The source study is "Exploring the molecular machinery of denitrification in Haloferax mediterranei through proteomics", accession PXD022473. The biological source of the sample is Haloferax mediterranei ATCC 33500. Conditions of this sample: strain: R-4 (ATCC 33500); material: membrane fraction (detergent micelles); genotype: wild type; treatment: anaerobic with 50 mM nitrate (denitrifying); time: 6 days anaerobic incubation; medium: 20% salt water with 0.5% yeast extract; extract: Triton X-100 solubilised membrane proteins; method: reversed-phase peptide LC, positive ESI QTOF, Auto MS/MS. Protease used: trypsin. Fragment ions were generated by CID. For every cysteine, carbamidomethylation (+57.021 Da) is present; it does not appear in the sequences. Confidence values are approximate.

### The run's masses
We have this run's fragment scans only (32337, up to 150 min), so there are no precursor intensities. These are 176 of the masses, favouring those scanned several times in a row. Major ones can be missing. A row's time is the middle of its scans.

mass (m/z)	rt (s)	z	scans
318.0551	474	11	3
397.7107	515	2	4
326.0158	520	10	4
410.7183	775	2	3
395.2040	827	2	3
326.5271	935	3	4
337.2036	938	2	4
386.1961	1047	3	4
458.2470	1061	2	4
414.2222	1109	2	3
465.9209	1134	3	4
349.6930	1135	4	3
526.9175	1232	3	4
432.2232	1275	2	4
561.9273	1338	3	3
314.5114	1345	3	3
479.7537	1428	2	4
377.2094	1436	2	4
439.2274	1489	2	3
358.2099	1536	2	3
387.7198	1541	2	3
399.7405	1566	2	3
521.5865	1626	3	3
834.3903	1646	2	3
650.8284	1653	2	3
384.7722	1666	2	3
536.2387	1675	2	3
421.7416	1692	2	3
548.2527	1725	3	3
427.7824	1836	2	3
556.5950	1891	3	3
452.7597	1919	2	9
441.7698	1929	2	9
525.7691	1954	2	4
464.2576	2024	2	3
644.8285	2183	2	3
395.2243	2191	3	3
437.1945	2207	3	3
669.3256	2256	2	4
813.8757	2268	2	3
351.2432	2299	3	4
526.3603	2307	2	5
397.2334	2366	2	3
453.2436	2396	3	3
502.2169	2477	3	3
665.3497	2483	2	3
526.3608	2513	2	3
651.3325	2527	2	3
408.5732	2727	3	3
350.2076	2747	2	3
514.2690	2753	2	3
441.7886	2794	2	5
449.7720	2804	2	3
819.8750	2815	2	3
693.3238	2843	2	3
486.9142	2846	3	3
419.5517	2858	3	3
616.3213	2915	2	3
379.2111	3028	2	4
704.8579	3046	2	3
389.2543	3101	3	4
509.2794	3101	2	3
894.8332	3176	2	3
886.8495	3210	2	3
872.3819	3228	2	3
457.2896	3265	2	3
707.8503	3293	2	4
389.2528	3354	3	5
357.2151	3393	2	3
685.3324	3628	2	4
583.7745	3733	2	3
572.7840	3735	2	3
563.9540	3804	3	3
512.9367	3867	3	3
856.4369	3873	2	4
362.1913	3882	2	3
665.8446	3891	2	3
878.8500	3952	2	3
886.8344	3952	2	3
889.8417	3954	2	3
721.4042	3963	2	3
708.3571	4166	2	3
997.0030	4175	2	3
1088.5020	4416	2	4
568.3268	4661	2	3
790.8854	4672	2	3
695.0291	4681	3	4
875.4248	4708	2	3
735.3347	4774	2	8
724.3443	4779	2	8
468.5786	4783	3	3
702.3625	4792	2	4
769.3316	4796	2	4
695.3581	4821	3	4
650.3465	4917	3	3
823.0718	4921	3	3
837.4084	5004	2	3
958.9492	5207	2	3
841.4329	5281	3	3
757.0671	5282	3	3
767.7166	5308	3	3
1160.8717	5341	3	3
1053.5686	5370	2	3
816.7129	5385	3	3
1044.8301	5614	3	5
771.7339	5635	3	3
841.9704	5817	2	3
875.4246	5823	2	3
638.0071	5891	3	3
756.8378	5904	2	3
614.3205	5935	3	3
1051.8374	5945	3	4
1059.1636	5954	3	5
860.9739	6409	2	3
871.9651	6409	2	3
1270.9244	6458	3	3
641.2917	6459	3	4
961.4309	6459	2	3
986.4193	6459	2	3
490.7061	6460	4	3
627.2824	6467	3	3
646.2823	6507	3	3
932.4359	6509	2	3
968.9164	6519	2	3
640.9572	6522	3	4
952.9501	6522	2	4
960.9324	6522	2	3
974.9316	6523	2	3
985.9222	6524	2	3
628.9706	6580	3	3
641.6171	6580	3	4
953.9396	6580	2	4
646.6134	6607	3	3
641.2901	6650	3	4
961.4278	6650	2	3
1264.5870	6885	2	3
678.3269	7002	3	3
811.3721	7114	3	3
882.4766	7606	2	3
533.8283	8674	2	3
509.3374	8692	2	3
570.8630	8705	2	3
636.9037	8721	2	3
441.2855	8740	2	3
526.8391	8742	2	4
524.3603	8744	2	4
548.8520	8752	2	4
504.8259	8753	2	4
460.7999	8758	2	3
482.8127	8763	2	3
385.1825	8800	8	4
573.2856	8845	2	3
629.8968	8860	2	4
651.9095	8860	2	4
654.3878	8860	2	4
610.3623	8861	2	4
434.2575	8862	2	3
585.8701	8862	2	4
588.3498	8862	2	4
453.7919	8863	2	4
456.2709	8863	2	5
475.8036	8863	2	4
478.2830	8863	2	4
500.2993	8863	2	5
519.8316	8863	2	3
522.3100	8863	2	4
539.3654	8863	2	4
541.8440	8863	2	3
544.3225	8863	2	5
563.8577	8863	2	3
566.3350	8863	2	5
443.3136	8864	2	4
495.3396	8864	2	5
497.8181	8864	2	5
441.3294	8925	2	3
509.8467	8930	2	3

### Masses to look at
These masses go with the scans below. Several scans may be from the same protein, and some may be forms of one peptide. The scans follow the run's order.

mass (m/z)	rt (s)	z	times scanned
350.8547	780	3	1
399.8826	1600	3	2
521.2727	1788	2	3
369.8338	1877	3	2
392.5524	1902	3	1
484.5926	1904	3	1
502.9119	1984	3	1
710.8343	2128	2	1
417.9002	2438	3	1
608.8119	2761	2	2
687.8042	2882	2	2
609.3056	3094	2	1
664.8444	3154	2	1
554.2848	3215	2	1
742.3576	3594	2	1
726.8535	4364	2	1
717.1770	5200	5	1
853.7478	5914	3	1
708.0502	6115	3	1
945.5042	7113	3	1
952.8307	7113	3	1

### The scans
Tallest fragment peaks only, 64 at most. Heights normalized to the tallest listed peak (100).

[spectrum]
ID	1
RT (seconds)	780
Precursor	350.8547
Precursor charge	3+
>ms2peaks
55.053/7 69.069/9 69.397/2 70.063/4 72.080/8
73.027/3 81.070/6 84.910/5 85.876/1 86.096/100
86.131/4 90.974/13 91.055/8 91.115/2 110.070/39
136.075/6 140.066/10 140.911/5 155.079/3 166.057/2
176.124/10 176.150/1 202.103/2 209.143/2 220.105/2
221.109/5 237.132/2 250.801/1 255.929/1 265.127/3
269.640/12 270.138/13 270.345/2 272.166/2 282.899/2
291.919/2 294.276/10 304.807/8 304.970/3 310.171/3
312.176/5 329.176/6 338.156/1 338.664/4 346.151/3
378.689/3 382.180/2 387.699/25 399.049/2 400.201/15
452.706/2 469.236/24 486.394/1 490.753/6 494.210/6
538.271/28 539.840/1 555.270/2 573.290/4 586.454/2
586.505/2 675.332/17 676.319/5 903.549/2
Peaks accounted for:
* 70.063 = P immonium
* 72.080 = V immonium
* 86.096 = L/I immonium
* 110.070 = H immonium
* 136.075 = Y immonium
* 237.132 = VH internal
* 269.640 = y4++
* 312.176 = y2
* 387.699 = y6++
* 469.236 = y7++
* 538.271 = y4
* 675.332 = y5
Putative peptide: IYVHPEHR (confident, 99%)

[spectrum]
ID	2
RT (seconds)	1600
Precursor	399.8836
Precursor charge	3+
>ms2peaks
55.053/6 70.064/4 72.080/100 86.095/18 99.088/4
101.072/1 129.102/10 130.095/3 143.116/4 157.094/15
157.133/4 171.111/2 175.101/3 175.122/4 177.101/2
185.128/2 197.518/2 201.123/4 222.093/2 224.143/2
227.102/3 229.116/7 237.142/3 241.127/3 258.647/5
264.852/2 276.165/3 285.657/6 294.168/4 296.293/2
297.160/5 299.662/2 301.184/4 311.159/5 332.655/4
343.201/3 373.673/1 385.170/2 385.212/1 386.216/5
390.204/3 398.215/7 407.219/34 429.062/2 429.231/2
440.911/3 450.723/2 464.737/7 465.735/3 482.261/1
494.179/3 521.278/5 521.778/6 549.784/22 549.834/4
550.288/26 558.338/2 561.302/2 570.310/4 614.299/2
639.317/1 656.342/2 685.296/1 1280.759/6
Peaks accounted for:
* 70.064 = P immonium
* 72.080 = V immonium
* 86.095 = L/I immonium
* 129.102 = a2
* 157.094 = b2
* 171.111 = GL internal
* 175.122 = y1
* 201.123 = LD-CO internal
* 227.102 = PE internal
* 229.116 = LD internal
* 285.657 = y5-NH3++
* 294.168 = y5++
* 385.212 = b4
* 398.215 = y7-H2O++
* 407.219 = y7++
* 464.737 = y8++
* 482.261 = b5
* 521.278 = y9++
* 521.778 = y9++ 13C
* 549.784 = y10++
* 550.288 = y10++ 13C
* 570.310 = y5-NH3
* 639.317 = PEAANR internal
Putative peptide: VGLDPEAANRR (confident, 99%)

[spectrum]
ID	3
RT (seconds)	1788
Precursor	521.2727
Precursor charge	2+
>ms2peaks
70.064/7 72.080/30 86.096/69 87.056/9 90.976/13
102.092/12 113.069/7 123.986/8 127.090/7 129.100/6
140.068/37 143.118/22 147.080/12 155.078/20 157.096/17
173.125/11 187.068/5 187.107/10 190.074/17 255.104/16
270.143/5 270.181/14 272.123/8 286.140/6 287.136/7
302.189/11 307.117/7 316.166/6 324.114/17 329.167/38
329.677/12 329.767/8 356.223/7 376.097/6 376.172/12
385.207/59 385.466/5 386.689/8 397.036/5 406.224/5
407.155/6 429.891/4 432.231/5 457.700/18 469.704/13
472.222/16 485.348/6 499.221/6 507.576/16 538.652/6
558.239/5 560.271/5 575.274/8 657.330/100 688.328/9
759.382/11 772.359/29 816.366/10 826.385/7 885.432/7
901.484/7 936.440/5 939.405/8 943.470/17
Compared with scan 2, the neutral mass is about 156.10 Da lighter. The peaks in common include scan 2's b2 and b4. Shifted by that mass, divided by the ion's charge: that scan's y7++ to 329.167 (y6++ here), y8++ to 386.689 (y7++ here).
Peaks accounted for:
* 70.064 = P immonium
* 72.080 = V immonium
* 86.096 = L/I immonium
* 87.056 = N immonium
* 157.096 = b2
* 270.181 = b3
* 272.123 = EAA internal
* 286.140 = GLD internal
* 329.167 = y6++
* 385.207 = b4
* 386.689 = y7++
* 560.271 = y5
* 657.330 = y6
* 772.359 = y7
* 885.432 = y8
Putative peptide: VGLDPEAANR (probable, 90%)

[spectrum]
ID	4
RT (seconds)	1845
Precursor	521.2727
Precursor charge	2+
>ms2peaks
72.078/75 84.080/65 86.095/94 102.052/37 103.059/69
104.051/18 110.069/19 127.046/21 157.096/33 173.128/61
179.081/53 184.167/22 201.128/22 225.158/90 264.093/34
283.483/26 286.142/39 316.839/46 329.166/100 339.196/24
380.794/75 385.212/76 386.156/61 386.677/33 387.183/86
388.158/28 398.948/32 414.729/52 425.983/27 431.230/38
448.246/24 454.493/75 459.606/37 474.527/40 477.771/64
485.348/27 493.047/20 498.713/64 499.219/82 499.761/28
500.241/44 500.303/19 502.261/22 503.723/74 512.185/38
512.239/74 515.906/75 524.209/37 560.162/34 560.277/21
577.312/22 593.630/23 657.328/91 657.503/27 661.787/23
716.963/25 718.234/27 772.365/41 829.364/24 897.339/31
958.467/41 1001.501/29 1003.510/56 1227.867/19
The same precursor as scan 3. Recurring here: that scan's b2, b4, y5, y6, y6++ and y7.
Peaks accounted for:
* 72.078 = V immonium
* 86.095 = L/I immonium
* 157.096 = b2
* 329.166 = y6++
* 385.212 = b4
* 386.677 = y7++
* 431.230 = y4
* 560.277 = y5
* 657.328 = y6
* 772.365 = y7
Putative peptide: VGLDPEAANR (confident, 99%)

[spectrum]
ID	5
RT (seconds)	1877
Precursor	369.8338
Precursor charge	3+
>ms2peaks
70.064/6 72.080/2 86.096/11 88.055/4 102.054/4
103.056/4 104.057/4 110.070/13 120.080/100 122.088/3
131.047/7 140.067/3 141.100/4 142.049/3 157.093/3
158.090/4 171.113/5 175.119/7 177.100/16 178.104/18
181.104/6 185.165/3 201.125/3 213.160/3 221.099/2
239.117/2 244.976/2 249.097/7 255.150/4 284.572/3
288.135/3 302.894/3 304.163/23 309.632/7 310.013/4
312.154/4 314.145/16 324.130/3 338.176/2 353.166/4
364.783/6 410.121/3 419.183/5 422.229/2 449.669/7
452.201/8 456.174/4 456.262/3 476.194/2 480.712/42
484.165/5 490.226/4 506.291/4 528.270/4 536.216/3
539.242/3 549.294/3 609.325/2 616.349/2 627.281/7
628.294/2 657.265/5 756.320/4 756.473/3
Peaks accounted for:
* 102.054 = E immonium
* 110.070 = H immonium
* 120.080 = F immonium
* 158.090 = y1-NH3
* 175.119 = y1
* 177.100 = a2
* 304.163 = y2
* 309.632 = b5++
* 314.145 = y5++
* 324.130 = HAD internal
* 419.183 = y3
* 452.201 = y7++
* 480.712 = y8++
* 490.226 = y4
* 627.281 = y5
* 756.320 = y6
Putative peptide: FGFEHADER (confident, 99%)

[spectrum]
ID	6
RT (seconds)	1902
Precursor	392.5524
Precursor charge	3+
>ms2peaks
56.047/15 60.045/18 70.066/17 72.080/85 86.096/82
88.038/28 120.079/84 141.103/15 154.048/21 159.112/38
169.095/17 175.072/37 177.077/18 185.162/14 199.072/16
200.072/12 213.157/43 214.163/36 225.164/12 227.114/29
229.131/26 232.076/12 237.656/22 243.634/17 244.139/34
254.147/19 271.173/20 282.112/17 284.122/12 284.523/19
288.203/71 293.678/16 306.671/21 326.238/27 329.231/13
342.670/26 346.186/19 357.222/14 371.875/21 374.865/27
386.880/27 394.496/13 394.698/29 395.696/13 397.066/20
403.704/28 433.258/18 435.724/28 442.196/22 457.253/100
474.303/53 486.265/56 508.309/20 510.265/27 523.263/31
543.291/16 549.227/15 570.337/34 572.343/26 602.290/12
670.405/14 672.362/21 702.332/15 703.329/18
Peaks accounted for:
* 60.045 = a1
* 72.080 = V immonium
* 86.096 = L/I immonium
* 88.038 = D immonium
* 227.114 = b2-NH3
* 237.656 = y4++
* 243.634 = b4++
* 244.139 = b2
* 271.173 = y2-NH3
* 288.203 = y2
* 329.231 = a3
* 342.670 = b6-H2O++
* 357.222 = b3
* 386.880 = parent-NH3+++
* 435.724 = b8-H2O++
* 474.303 = y4
* 486.265 = b4
* 672.362 = y6-H2O
* 702.332 = b6
Putative peptide: SRIETDSVLR (probable, 95%)

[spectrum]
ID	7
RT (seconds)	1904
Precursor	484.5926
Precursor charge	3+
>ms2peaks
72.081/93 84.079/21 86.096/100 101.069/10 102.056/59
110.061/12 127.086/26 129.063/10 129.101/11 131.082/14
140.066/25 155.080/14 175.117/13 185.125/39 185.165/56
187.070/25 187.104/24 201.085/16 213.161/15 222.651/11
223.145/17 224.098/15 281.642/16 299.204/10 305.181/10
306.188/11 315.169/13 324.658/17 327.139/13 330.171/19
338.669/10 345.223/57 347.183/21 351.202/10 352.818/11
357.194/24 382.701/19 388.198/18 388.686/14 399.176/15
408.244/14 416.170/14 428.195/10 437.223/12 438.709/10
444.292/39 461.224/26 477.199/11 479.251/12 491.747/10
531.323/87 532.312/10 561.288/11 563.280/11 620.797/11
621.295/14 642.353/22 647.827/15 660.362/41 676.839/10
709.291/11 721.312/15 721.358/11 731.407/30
Peaks accounted for:
* 72.081 = V immonium
* 86.096 = L/I immonium
* 102.056 = E immonium
* 175.117 = y1
* 185.165 = a2
* 187.070 = DA internal
* 201.085 = AE internal
* 213.161 = b2
* 222.651 = y4++
* 345.223 = y3
* 357.194 = y7-H2O++
* 388.198 = b8-NH3++
* 444.292 = y4
* 461.224 = b9++
* 531.323 = y5
* 642.353 = y6-H2O
* 660.362 = y6
* 676.839 = y13++
* 721.358 = b7
* 731.407 = y7
Putative peptide: VLGHDAQAESVAVR (confident, 99%)

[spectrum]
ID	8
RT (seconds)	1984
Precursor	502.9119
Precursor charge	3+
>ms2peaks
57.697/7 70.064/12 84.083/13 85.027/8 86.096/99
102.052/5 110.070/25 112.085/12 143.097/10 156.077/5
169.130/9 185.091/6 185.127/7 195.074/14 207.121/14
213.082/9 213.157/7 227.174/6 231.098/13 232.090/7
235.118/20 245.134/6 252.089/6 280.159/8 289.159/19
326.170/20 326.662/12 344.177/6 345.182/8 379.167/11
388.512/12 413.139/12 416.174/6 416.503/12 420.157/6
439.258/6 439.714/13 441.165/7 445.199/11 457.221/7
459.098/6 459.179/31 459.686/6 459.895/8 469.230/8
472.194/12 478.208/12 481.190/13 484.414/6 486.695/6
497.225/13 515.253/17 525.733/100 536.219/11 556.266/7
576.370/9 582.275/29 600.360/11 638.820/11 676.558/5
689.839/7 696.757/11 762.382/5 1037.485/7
Peaks accounted for:
* 70.064 = P immonium
* 86.096 = L/I immonium
* 110.070 = H immonium
* 112.085 = R-NH3 immonium
* 227.174 = II internal
* 231.098 = b2
* 235.118 = PH internal
* 289.159 = y2
* 326.170 = b3-H2O
* 326.662 = y5++
* 344.177 = b3
* 439.258 = b4-H2O
* 439.714 = y7++
* 459.895 = y12+++
* 497.225 = y8++
* 515.253 = y4
* 525.733 = y9++
* 582.275 = y10++
* 638.820 = y11++
Putative peptide: ETIIGDEPHPENR (confident, 99%)

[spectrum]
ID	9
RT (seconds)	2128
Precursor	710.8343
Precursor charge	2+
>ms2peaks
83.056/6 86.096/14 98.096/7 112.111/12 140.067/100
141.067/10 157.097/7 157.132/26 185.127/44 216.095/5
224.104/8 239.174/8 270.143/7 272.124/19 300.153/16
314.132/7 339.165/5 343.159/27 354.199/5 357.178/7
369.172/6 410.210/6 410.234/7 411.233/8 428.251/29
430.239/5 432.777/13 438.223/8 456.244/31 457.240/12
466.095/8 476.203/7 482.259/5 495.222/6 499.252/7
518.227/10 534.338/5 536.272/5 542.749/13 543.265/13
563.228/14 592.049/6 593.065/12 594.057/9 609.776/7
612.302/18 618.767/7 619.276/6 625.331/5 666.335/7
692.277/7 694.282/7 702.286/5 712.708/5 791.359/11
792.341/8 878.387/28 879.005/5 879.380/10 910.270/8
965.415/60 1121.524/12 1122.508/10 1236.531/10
Peaks accounted for:
* 86.096 = L/I immonium
* 157.132 = a2
* 185.127 = b2
* 272.124 = DGV internal
* 300.153 = b3
* 339.165 = b4-H2O
* 357.178 = b4
* 428.251 = a5
* 456.244 = b5
* 476.203 = y4
* 609.776 = y12-H2O++
* 612.302 = b7-H2O
* 618.767 = y12++
* 692.277 = y6
* 791.359 = y7
* 878.387 = y8
* 965.415 = y9
* 1121.524 = y11
* 1236.531 = y12
Putative peptide: ALDGVSSVESDGER (confident, 99%)

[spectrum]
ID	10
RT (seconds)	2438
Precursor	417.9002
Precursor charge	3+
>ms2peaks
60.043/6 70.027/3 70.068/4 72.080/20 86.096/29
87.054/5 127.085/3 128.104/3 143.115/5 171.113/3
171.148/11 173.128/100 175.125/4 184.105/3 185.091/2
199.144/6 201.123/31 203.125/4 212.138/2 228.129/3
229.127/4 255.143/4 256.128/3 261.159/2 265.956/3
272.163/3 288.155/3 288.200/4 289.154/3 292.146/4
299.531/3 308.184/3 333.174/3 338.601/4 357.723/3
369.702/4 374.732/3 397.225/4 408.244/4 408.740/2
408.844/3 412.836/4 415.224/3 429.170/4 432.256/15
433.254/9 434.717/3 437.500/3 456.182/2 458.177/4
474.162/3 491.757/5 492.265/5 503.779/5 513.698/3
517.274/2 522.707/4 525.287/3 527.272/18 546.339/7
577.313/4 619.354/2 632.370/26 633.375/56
Peaks accounted for:
* 72.080 = V immonium
* 171.148 = a2
* 199.144 = b2
* 255.143 = y2-NH3
* 369.702 = y6-H2O++
* 434.717 = y7-NH3++
* 491.757 = y8++
* 527.272 = y9++
* 619.354 = y5
Putative peptide: VVAPEHTFVPR (probable, 90%)

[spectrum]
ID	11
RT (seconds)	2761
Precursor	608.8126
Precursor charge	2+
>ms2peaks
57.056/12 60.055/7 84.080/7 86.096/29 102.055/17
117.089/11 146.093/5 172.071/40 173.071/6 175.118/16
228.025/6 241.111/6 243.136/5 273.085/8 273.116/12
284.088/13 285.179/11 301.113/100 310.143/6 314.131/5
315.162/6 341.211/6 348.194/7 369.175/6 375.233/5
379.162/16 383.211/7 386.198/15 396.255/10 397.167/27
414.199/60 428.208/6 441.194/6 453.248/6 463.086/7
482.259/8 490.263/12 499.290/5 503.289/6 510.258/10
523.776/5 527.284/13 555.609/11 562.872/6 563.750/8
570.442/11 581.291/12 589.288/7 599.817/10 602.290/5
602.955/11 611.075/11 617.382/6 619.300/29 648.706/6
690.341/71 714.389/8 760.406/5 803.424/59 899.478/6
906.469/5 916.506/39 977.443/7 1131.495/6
Peaks accounted for:
* 86.096 = L/I immonium
* 102.055 = E immonium
* 172.071 = b2
* 175.118 = y1
* 273.116 = a3
* 284.088 = b3-NH3
* 301.113 = b3
* 375.233 = y3
* 386.198 = a4
* 397.167 = b4-NH3
* 414.199 = b4
* 490.263 = y4
* 510.258 = b5-NH3
* 527.284 = b5
* 581.291 = b6-NH3
* 619.300 = y5
* 690.341 = y6
* 803.424 = y7
* 899.478 = y8-NH3
* 916.506 = y8
Putative peptide: NGELIAEDSIR (confident, 99%)

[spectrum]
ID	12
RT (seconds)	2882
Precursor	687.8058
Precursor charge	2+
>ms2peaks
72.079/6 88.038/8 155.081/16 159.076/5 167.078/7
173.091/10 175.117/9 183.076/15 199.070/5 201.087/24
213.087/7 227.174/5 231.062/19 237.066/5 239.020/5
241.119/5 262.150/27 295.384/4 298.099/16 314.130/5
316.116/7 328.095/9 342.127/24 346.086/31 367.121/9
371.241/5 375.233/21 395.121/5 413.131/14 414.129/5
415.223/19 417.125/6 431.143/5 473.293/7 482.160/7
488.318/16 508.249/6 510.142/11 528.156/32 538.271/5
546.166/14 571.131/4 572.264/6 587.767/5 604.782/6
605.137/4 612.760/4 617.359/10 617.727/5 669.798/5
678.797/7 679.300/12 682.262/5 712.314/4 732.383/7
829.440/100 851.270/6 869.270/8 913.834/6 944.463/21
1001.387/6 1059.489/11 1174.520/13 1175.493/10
Peaks accounted for:
* 88.038 = D immonium
* 173.091 = a2
* 175.117 = y1
* 183.076 = b2-H2O
* 201.087 = b2
* 213.087 = DP internal
* 227.174 = LL internal
* 231.062 = DD internal
* 262.150 = y2
* 298.099 = b3-H2O
* 316.116 = b3
* 342.127 = PDE internal
* 346.086 = DDD internal
* 375.233 = y3
* 413.131 = b4-H2O
* 415.223 = y7++
* 417.125 = ADDD internal
* 431.143 = b4
* 488.318 = y4
* 528.156 = b5-H2O
* 546.166 = b5
* 587.767 = y10++
* 617.359 = y5
* 678.797 = parent-H2O++
* 679.300 = parent-NH3++
* 732.383 = y6
* 829.440 = y7
* 869.270 = b8-H2O
* 944.463 = y8
* 1059.489 = y9
* 1174.520 = y10
Putative peptide: EADDDPDELLSR (confident, 99%)

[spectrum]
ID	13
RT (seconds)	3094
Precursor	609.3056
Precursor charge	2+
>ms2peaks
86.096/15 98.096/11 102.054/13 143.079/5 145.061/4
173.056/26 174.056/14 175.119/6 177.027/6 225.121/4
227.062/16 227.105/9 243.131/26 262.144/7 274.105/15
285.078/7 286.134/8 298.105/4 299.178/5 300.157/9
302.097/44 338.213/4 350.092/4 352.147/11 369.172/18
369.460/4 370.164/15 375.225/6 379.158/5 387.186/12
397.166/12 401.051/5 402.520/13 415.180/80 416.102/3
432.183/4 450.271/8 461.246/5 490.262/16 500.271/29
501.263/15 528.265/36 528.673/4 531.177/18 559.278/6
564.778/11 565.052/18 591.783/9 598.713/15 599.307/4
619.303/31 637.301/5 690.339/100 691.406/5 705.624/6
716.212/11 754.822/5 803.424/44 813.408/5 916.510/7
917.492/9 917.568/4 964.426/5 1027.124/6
Compared with scan 11, this peptide measures about 0.99 Da heavier. Recurring here: scan 11's y1, y4, y5, y6, y7 and y8. Moved by the same mass: scan 11's b2 to 173.056, b3 to 302.097, b4 to 415.180, b5 to 528.265.
Peaks accounted for:
* 86.096 = L/I immonium
* 102.054 = E immonium
* 145.061 = a2
* 173.056 = b2
* 175.119 = y1
* 274.105 = a3
* 300.157 = GEL internal
* 302.097 = b3
* 387.186 = a4
* 415.180 = b4
* 490.262 = y4
* 500.271 = a5
* 528.265 = b5
* 599.307 = b6
* 619.303 = y5
* 690.339 = y6
* 803.424 = y7
* 916.510 = y8
Putative peptide: N(+0.98)GELIAEDSIR (confident, 98%)

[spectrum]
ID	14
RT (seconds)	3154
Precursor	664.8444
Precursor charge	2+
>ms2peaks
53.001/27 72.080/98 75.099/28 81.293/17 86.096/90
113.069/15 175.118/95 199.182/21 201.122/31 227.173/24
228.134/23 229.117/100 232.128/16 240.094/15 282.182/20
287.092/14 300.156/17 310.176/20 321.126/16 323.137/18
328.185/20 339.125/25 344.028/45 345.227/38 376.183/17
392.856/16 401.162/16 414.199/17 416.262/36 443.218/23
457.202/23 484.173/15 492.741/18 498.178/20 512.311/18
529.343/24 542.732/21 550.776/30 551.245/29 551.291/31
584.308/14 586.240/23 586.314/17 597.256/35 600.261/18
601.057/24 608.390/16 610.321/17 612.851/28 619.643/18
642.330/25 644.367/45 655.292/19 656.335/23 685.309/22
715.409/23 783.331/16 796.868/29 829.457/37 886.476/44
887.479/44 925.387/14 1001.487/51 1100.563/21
Peaks accounted for:
* 72.080 = V immonium
* 86.096 = L/I immonium
* 175.118 = y1
* 201.122 = a2
* 229.117 = b2
* 300.156 = ADL internal
* 310.176 = b3-H2O
* 328.185 = b3
* 345.227 = y3
* 414.199 = NADL internal
* 416.262 = y4
* 443.218 = b4
* 492.741 = y10-NH3++
* 512.311 = y5-NH3
* 529.343 = y5
* 550.776 = y11++
* 597.256 = b6-NH3
* 644.367 = y6
* 656.335 = parent-NH3++
* 685.309 = b7
* 715.409 = y7
* 783.331 = b8-NH3
* 829.457 = y8
* 886.476 = y9
* 887.479 = y9 13C
* 1001.487 = y10
* 1100.563 = y11
Putative peptide: LDVDGNADLAAVR (confident, 99%)

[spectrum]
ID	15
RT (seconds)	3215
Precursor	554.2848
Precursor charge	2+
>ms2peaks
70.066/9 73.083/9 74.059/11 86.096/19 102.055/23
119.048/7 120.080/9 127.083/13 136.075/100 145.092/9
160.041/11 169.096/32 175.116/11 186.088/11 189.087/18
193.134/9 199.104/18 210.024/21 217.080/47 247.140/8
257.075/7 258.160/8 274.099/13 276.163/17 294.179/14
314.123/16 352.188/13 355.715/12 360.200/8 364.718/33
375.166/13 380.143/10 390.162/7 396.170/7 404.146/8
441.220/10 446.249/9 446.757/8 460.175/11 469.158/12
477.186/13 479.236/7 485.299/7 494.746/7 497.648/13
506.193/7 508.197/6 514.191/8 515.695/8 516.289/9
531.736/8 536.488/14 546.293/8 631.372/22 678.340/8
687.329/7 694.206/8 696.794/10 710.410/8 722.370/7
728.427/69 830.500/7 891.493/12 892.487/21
Peaks accounted for:
* 70.066 = P immonium
* 74.059 = a1
* 86.096 = L/I immonium
* 102.055 = E immonium
* 136.075 = Y immonium
* 175.116 = y1
* 189.087 = a2
* 217.080 = b2
* 258.160 = y2-H2O
* 276.163 = y2
* 355.715 = y6-H2O++
* 364.718 = y6++
* 380.143 = b3
* 390.162 = YPE internal
* 446.249 = y7++
* 477.186 = b4
* 485.299 = y4-NH3
* 494.746 = y8-H2O++
* 631.372 = y5
* 710.410 = y6-H2O
* 728.427 = y6
* 891.493 = y7
Putative peptide: TDYPEILTR (probable, 90%)

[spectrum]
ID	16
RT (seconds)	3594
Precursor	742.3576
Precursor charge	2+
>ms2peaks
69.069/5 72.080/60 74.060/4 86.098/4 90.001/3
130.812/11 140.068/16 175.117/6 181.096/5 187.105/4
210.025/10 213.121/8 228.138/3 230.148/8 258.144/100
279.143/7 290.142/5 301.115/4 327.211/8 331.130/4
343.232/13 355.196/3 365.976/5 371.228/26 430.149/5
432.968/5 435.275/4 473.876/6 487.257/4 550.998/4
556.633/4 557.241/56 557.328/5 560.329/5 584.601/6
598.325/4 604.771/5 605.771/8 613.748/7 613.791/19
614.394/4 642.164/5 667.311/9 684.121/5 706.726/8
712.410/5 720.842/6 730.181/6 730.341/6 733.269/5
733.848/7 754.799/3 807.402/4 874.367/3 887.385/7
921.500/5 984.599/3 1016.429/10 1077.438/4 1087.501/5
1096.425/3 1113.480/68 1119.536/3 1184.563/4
Peaks accounted for:
* 72.080 = V immonium
* 74.060 = a1
* 86.098 = L/I immonium
* 175.117 = y1
* 230.148 = a3
* 258.144 = b3
* 290.142 = y2
* 343.232 = a4
* 371.228 = b4
* 557.241 = y9++
* 604.771 = y10-H2O++
* 613.791 = y10++
* 667.311 = y5
* 733.848 = parent-NH3++
* 887.385 = y7
* 1016.429 = y8
* 1113.480 = y9
Putative peptide: TGVLPEGYDVYDR (confident, 99%)

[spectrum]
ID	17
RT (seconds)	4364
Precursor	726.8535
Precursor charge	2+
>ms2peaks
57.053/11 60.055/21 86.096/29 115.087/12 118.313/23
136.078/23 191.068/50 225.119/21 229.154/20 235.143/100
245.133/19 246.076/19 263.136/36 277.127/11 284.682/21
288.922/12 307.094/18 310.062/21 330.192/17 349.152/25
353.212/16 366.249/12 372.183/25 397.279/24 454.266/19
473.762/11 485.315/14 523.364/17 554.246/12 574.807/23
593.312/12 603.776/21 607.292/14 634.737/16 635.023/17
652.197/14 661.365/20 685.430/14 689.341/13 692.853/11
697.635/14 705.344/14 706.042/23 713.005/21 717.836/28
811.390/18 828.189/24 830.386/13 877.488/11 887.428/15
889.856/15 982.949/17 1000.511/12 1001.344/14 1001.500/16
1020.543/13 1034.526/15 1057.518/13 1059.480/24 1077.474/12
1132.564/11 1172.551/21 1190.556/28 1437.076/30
Peaks accounted for:
* 86.096 = L/I immonium
* 136.078 = Y immonium
* 191.068 = y2
* 235.143 = a2
* 245.133 = b2-H2O
* 263.136 = b2
* 661.365 = b5
* 717.836 = parent-H2O++
* 1034.526 = b8
* 1059.480 = y9-H2O
* 1077.474 = y9
* 1172.551 = y10-H2O
* 1190.556 = y10
Putative peptide: YVLERPFELDGD (probable, 90%)

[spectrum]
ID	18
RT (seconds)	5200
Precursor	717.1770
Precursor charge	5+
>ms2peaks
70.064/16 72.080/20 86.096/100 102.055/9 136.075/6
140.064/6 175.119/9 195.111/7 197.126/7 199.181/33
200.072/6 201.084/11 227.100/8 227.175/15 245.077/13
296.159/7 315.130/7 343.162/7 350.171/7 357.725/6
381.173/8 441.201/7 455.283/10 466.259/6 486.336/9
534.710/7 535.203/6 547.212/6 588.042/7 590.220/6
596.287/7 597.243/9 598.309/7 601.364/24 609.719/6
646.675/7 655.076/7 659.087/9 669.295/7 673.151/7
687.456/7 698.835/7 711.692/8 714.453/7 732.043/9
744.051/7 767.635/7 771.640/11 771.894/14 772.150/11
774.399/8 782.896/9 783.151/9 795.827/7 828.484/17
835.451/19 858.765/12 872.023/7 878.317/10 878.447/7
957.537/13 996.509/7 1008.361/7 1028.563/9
Peaks accounted for: -
Putative peptide: none found
A peptide near this m/z would explain some peaks: VGADDMSSDEIAENIDVIVR, 3+, precursor 716.68. Ions: y1 175.119, b4 343.162, y4 486.336, y5 601.364, y6 714.453, b9 878.317, y8 957.537

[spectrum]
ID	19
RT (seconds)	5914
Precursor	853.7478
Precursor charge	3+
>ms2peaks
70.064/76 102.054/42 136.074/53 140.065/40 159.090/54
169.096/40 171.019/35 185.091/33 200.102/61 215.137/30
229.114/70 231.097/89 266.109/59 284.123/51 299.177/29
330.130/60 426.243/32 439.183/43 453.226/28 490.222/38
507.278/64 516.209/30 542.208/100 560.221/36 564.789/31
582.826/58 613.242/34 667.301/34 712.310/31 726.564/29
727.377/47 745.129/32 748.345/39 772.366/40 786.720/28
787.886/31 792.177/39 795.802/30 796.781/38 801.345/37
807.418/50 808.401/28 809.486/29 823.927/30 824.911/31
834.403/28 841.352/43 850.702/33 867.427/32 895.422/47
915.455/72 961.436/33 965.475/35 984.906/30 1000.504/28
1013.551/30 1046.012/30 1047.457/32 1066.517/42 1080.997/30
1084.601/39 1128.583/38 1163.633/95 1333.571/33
Peaks accounted for:
* 70.064 = P immonium
* 102.054 = a1
* 136.074 = Y immonium
* 159.090 = W immonium
* 231.097 = b2
* 284.123 = b3-H2O
* 330.130 = AEE internal
* 542.208 = b5-H2O
* 560.221 = b5
* 613.242 = b6-H2O
* 712.310 = b7-H2O
* 807.418 = y13++
* 809.486 = y7
* 915.455 = y15++
* 1000.504 = y17++
* 1163.633 = y10
Putative peptide: ETAEEAVTDWYTPEQIVAELHK (probable, 90%)

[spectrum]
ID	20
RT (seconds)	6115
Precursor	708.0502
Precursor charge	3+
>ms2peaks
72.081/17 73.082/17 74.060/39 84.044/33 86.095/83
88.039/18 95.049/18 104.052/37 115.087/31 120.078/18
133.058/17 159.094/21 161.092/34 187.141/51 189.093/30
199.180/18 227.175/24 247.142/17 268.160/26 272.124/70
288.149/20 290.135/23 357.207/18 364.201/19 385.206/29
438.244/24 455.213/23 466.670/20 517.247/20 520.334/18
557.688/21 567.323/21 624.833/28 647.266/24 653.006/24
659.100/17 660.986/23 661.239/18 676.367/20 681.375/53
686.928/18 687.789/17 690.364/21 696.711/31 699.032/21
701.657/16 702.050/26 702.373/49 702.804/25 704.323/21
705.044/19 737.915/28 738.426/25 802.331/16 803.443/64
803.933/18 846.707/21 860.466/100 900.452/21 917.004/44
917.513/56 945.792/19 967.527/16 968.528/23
Peaks accounted for:
* 72.081 = V immonium
* 74.060 = T immonium
* 86.095 = L/I immonium
* 88.039 = D immonium
* 104.052 = M immonium
* 120.078 = F immonium
* 161.092 = a2
* 199.180 = LL-CO internal
* 227.175 = LL internal
* 247.142 = FV internal
* 272.124 = b3-H2O
* 290.135 = b3
* 357.207 = y7-H2O++
* 385.206 = b4-H2O
* 567.323 = y10++
* 624.833 = y11++
* 681.375 = y12++
* 702.050 = parent-H2O+++
* 702.373 = parent-NH3+++
* 737.915 = y13++
* 803.443 = y14++
* 860.466 = y15++
* 917.004 = y16++
* 917.513 = y16++ 13C
* 967.527 = y17++
Putative peptide: STTINMLLDFVRPTSGTIR (probable, 90%)

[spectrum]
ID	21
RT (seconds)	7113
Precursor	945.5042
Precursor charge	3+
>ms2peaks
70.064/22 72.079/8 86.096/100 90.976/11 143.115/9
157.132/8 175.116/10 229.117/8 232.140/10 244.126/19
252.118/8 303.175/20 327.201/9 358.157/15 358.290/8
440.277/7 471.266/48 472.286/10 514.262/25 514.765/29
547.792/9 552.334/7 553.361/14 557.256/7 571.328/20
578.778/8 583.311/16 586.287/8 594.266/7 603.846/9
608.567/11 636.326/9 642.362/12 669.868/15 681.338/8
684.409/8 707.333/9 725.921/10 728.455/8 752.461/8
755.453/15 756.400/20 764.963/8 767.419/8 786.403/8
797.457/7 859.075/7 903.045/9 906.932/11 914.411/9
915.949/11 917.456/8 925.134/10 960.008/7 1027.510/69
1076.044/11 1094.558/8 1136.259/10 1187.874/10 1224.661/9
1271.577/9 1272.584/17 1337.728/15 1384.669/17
Peaks accounted for:
* 70.064 = P immonium
* 86.096 = L/I immonium
* 157.132 = a2
* 175.116 = y1
* 229.117 = DL internal
* 303.175 = y3
* 358.157 = LDE internal
* 471.266 = y5
* 514.262 = y11++
* 514.765 = y11++ 13C
* 552.334 = PDLLI internal
* 557.256 = PSSGLD internal
* 571.328 = b6
* 578.778 = y12++
* 586.287 = y6
* 684.409 = b7
* 755.453 = b8
* 756.400 = y8
* 960.008 = y19-NH3++
* 1027.510 = y11
* 1076.044 = y22++
* 1224.661 = b13
* 1271.577 = y13
* 1337.728 = b14
* 1384.669 = y14
Putative peptide: LALAMALAGSPDLLILDEPSSGLDPAGAR (confident, 99%)

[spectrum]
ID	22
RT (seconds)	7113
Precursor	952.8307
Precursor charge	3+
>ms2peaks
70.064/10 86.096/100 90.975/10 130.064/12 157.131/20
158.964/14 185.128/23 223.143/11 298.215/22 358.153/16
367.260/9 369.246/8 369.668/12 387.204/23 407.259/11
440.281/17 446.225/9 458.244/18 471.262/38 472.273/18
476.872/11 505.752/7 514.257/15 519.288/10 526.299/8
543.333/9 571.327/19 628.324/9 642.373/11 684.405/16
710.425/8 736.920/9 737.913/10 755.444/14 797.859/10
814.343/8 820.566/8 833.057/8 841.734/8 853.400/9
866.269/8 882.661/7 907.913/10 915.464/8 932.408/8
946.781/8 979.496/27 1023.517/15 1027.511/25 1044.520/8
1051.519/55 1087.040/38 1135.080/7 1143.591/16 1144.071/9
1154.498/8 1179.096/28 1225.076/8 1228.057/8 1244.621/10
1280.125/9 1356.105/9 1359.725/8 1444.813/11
Peaks accounted for:
* 70.064 = P immonium
* 86.096 = L/I immonium
* 157.131 = a2
* 185.128 = b2
* 298.215 = b3
* 369.246 = b4
* 387.204 = ALAM internal
* 471.262 = y5
* 505.752 = y11-NH3++
* 514.257 = y11++
* 543.333 = a6
* 571.327 = b6
* 684.405 = b7
* 755.444 = b8
* 979.496 = y19++
* 1027.511 = y11
* 1051.519 = y21++
* 1087.040 = y22++
* 1135.080 = y23-NH3++
* 1143.591 = y23++
* 1179.096 = y24++
* 1244.621 = y25++
* 1280.125 = y26++
* 1359.725 = b14
Putative peptide: LALAMALAGSPDLLILDEPSSGLDPAGAR with a sodium ion in place of a proton (+21.982 Da) (unlocalised) (possible, 40%)

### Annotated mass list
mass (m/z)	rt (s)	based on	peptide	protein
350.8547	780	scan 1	IYVHPEHR	N-acetyltransferase (A0A4P8PEE4)
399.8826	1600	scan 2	VGLDPEAANRR	ccmA
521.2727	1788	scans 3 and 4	VGLDPEAANR	ccmA
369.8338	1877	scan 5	FGFEHADER	N-acetyltransferase (A0A4P8PEE4)
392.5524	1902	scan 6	SRIETDSVLR	ccmA
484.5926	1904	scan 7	VLGHDAQAESVAVR	ccmA
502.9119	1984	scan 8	ETIIGDEPHPENR	N-acetyltransferase (A0A4P8PEE4)
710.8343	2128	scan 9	ALDGVSSVESDGER	ccmA
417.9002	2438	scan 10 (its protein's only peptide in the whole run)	VVAPEHTFVPR	endA (rests on one peptide)
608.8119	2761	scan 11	NGELIAEDSIR	ccmA
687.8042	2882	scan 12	EADDDPDELLSR	ccmA
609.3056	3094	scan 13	N(+0.98)GELIAEDSIR	ccmA
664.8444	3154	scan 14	LDVDGNADLAAVR	ccmA
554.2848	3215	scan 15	TDYPEILTR	N-acetyltransferase (A0A4P8PEE4)
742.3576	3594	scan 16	TGVLPEGYDVYDR	ccmA
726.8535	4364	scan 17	YVLERPFELDGD	N-acetyltransferase (A0A4P8PEE4)
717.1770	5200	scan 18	unknown	-
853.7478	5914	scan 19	ETAEEAVTDWYTPEQIVAELHK	N-acetyltransferase (A0A4P8PEE4)
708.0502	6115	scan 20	STTINMLLDFVRPTSGTIR	ccmA
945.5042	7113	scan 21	LALAMALAGSPDLLILDEPSSGLDPAGAR	ccmA
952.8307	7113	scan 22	LALAMALAGSPDLLILDEPSSGLDPAGAR with a sodium ion in place of a proton (+21.982 Da) (unlocalised) (only a guess)	ccmA, if the peptide is right

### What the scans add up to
- Scans 1, 5, 8, 15, 17 and 19: 6 peptides of N-acetyltransferase (E6P09_15510, A0A4P8PEE4). These scans cover residues 51-81, 115-122 and 164-197 of its 197 residues.
- Scans 2, 3, 4, 6, 7, 9, 11, 12, 13, 14, 16, 20 and 21: 11 peptides of ABC transporter ATP-binding protein (ccmA, I3R8X5). These scans cover residues 58-90, 93-105, 120-142, 154-182, 220-230 and 234-270 of its 321 residues. Scan 22 may belong here too.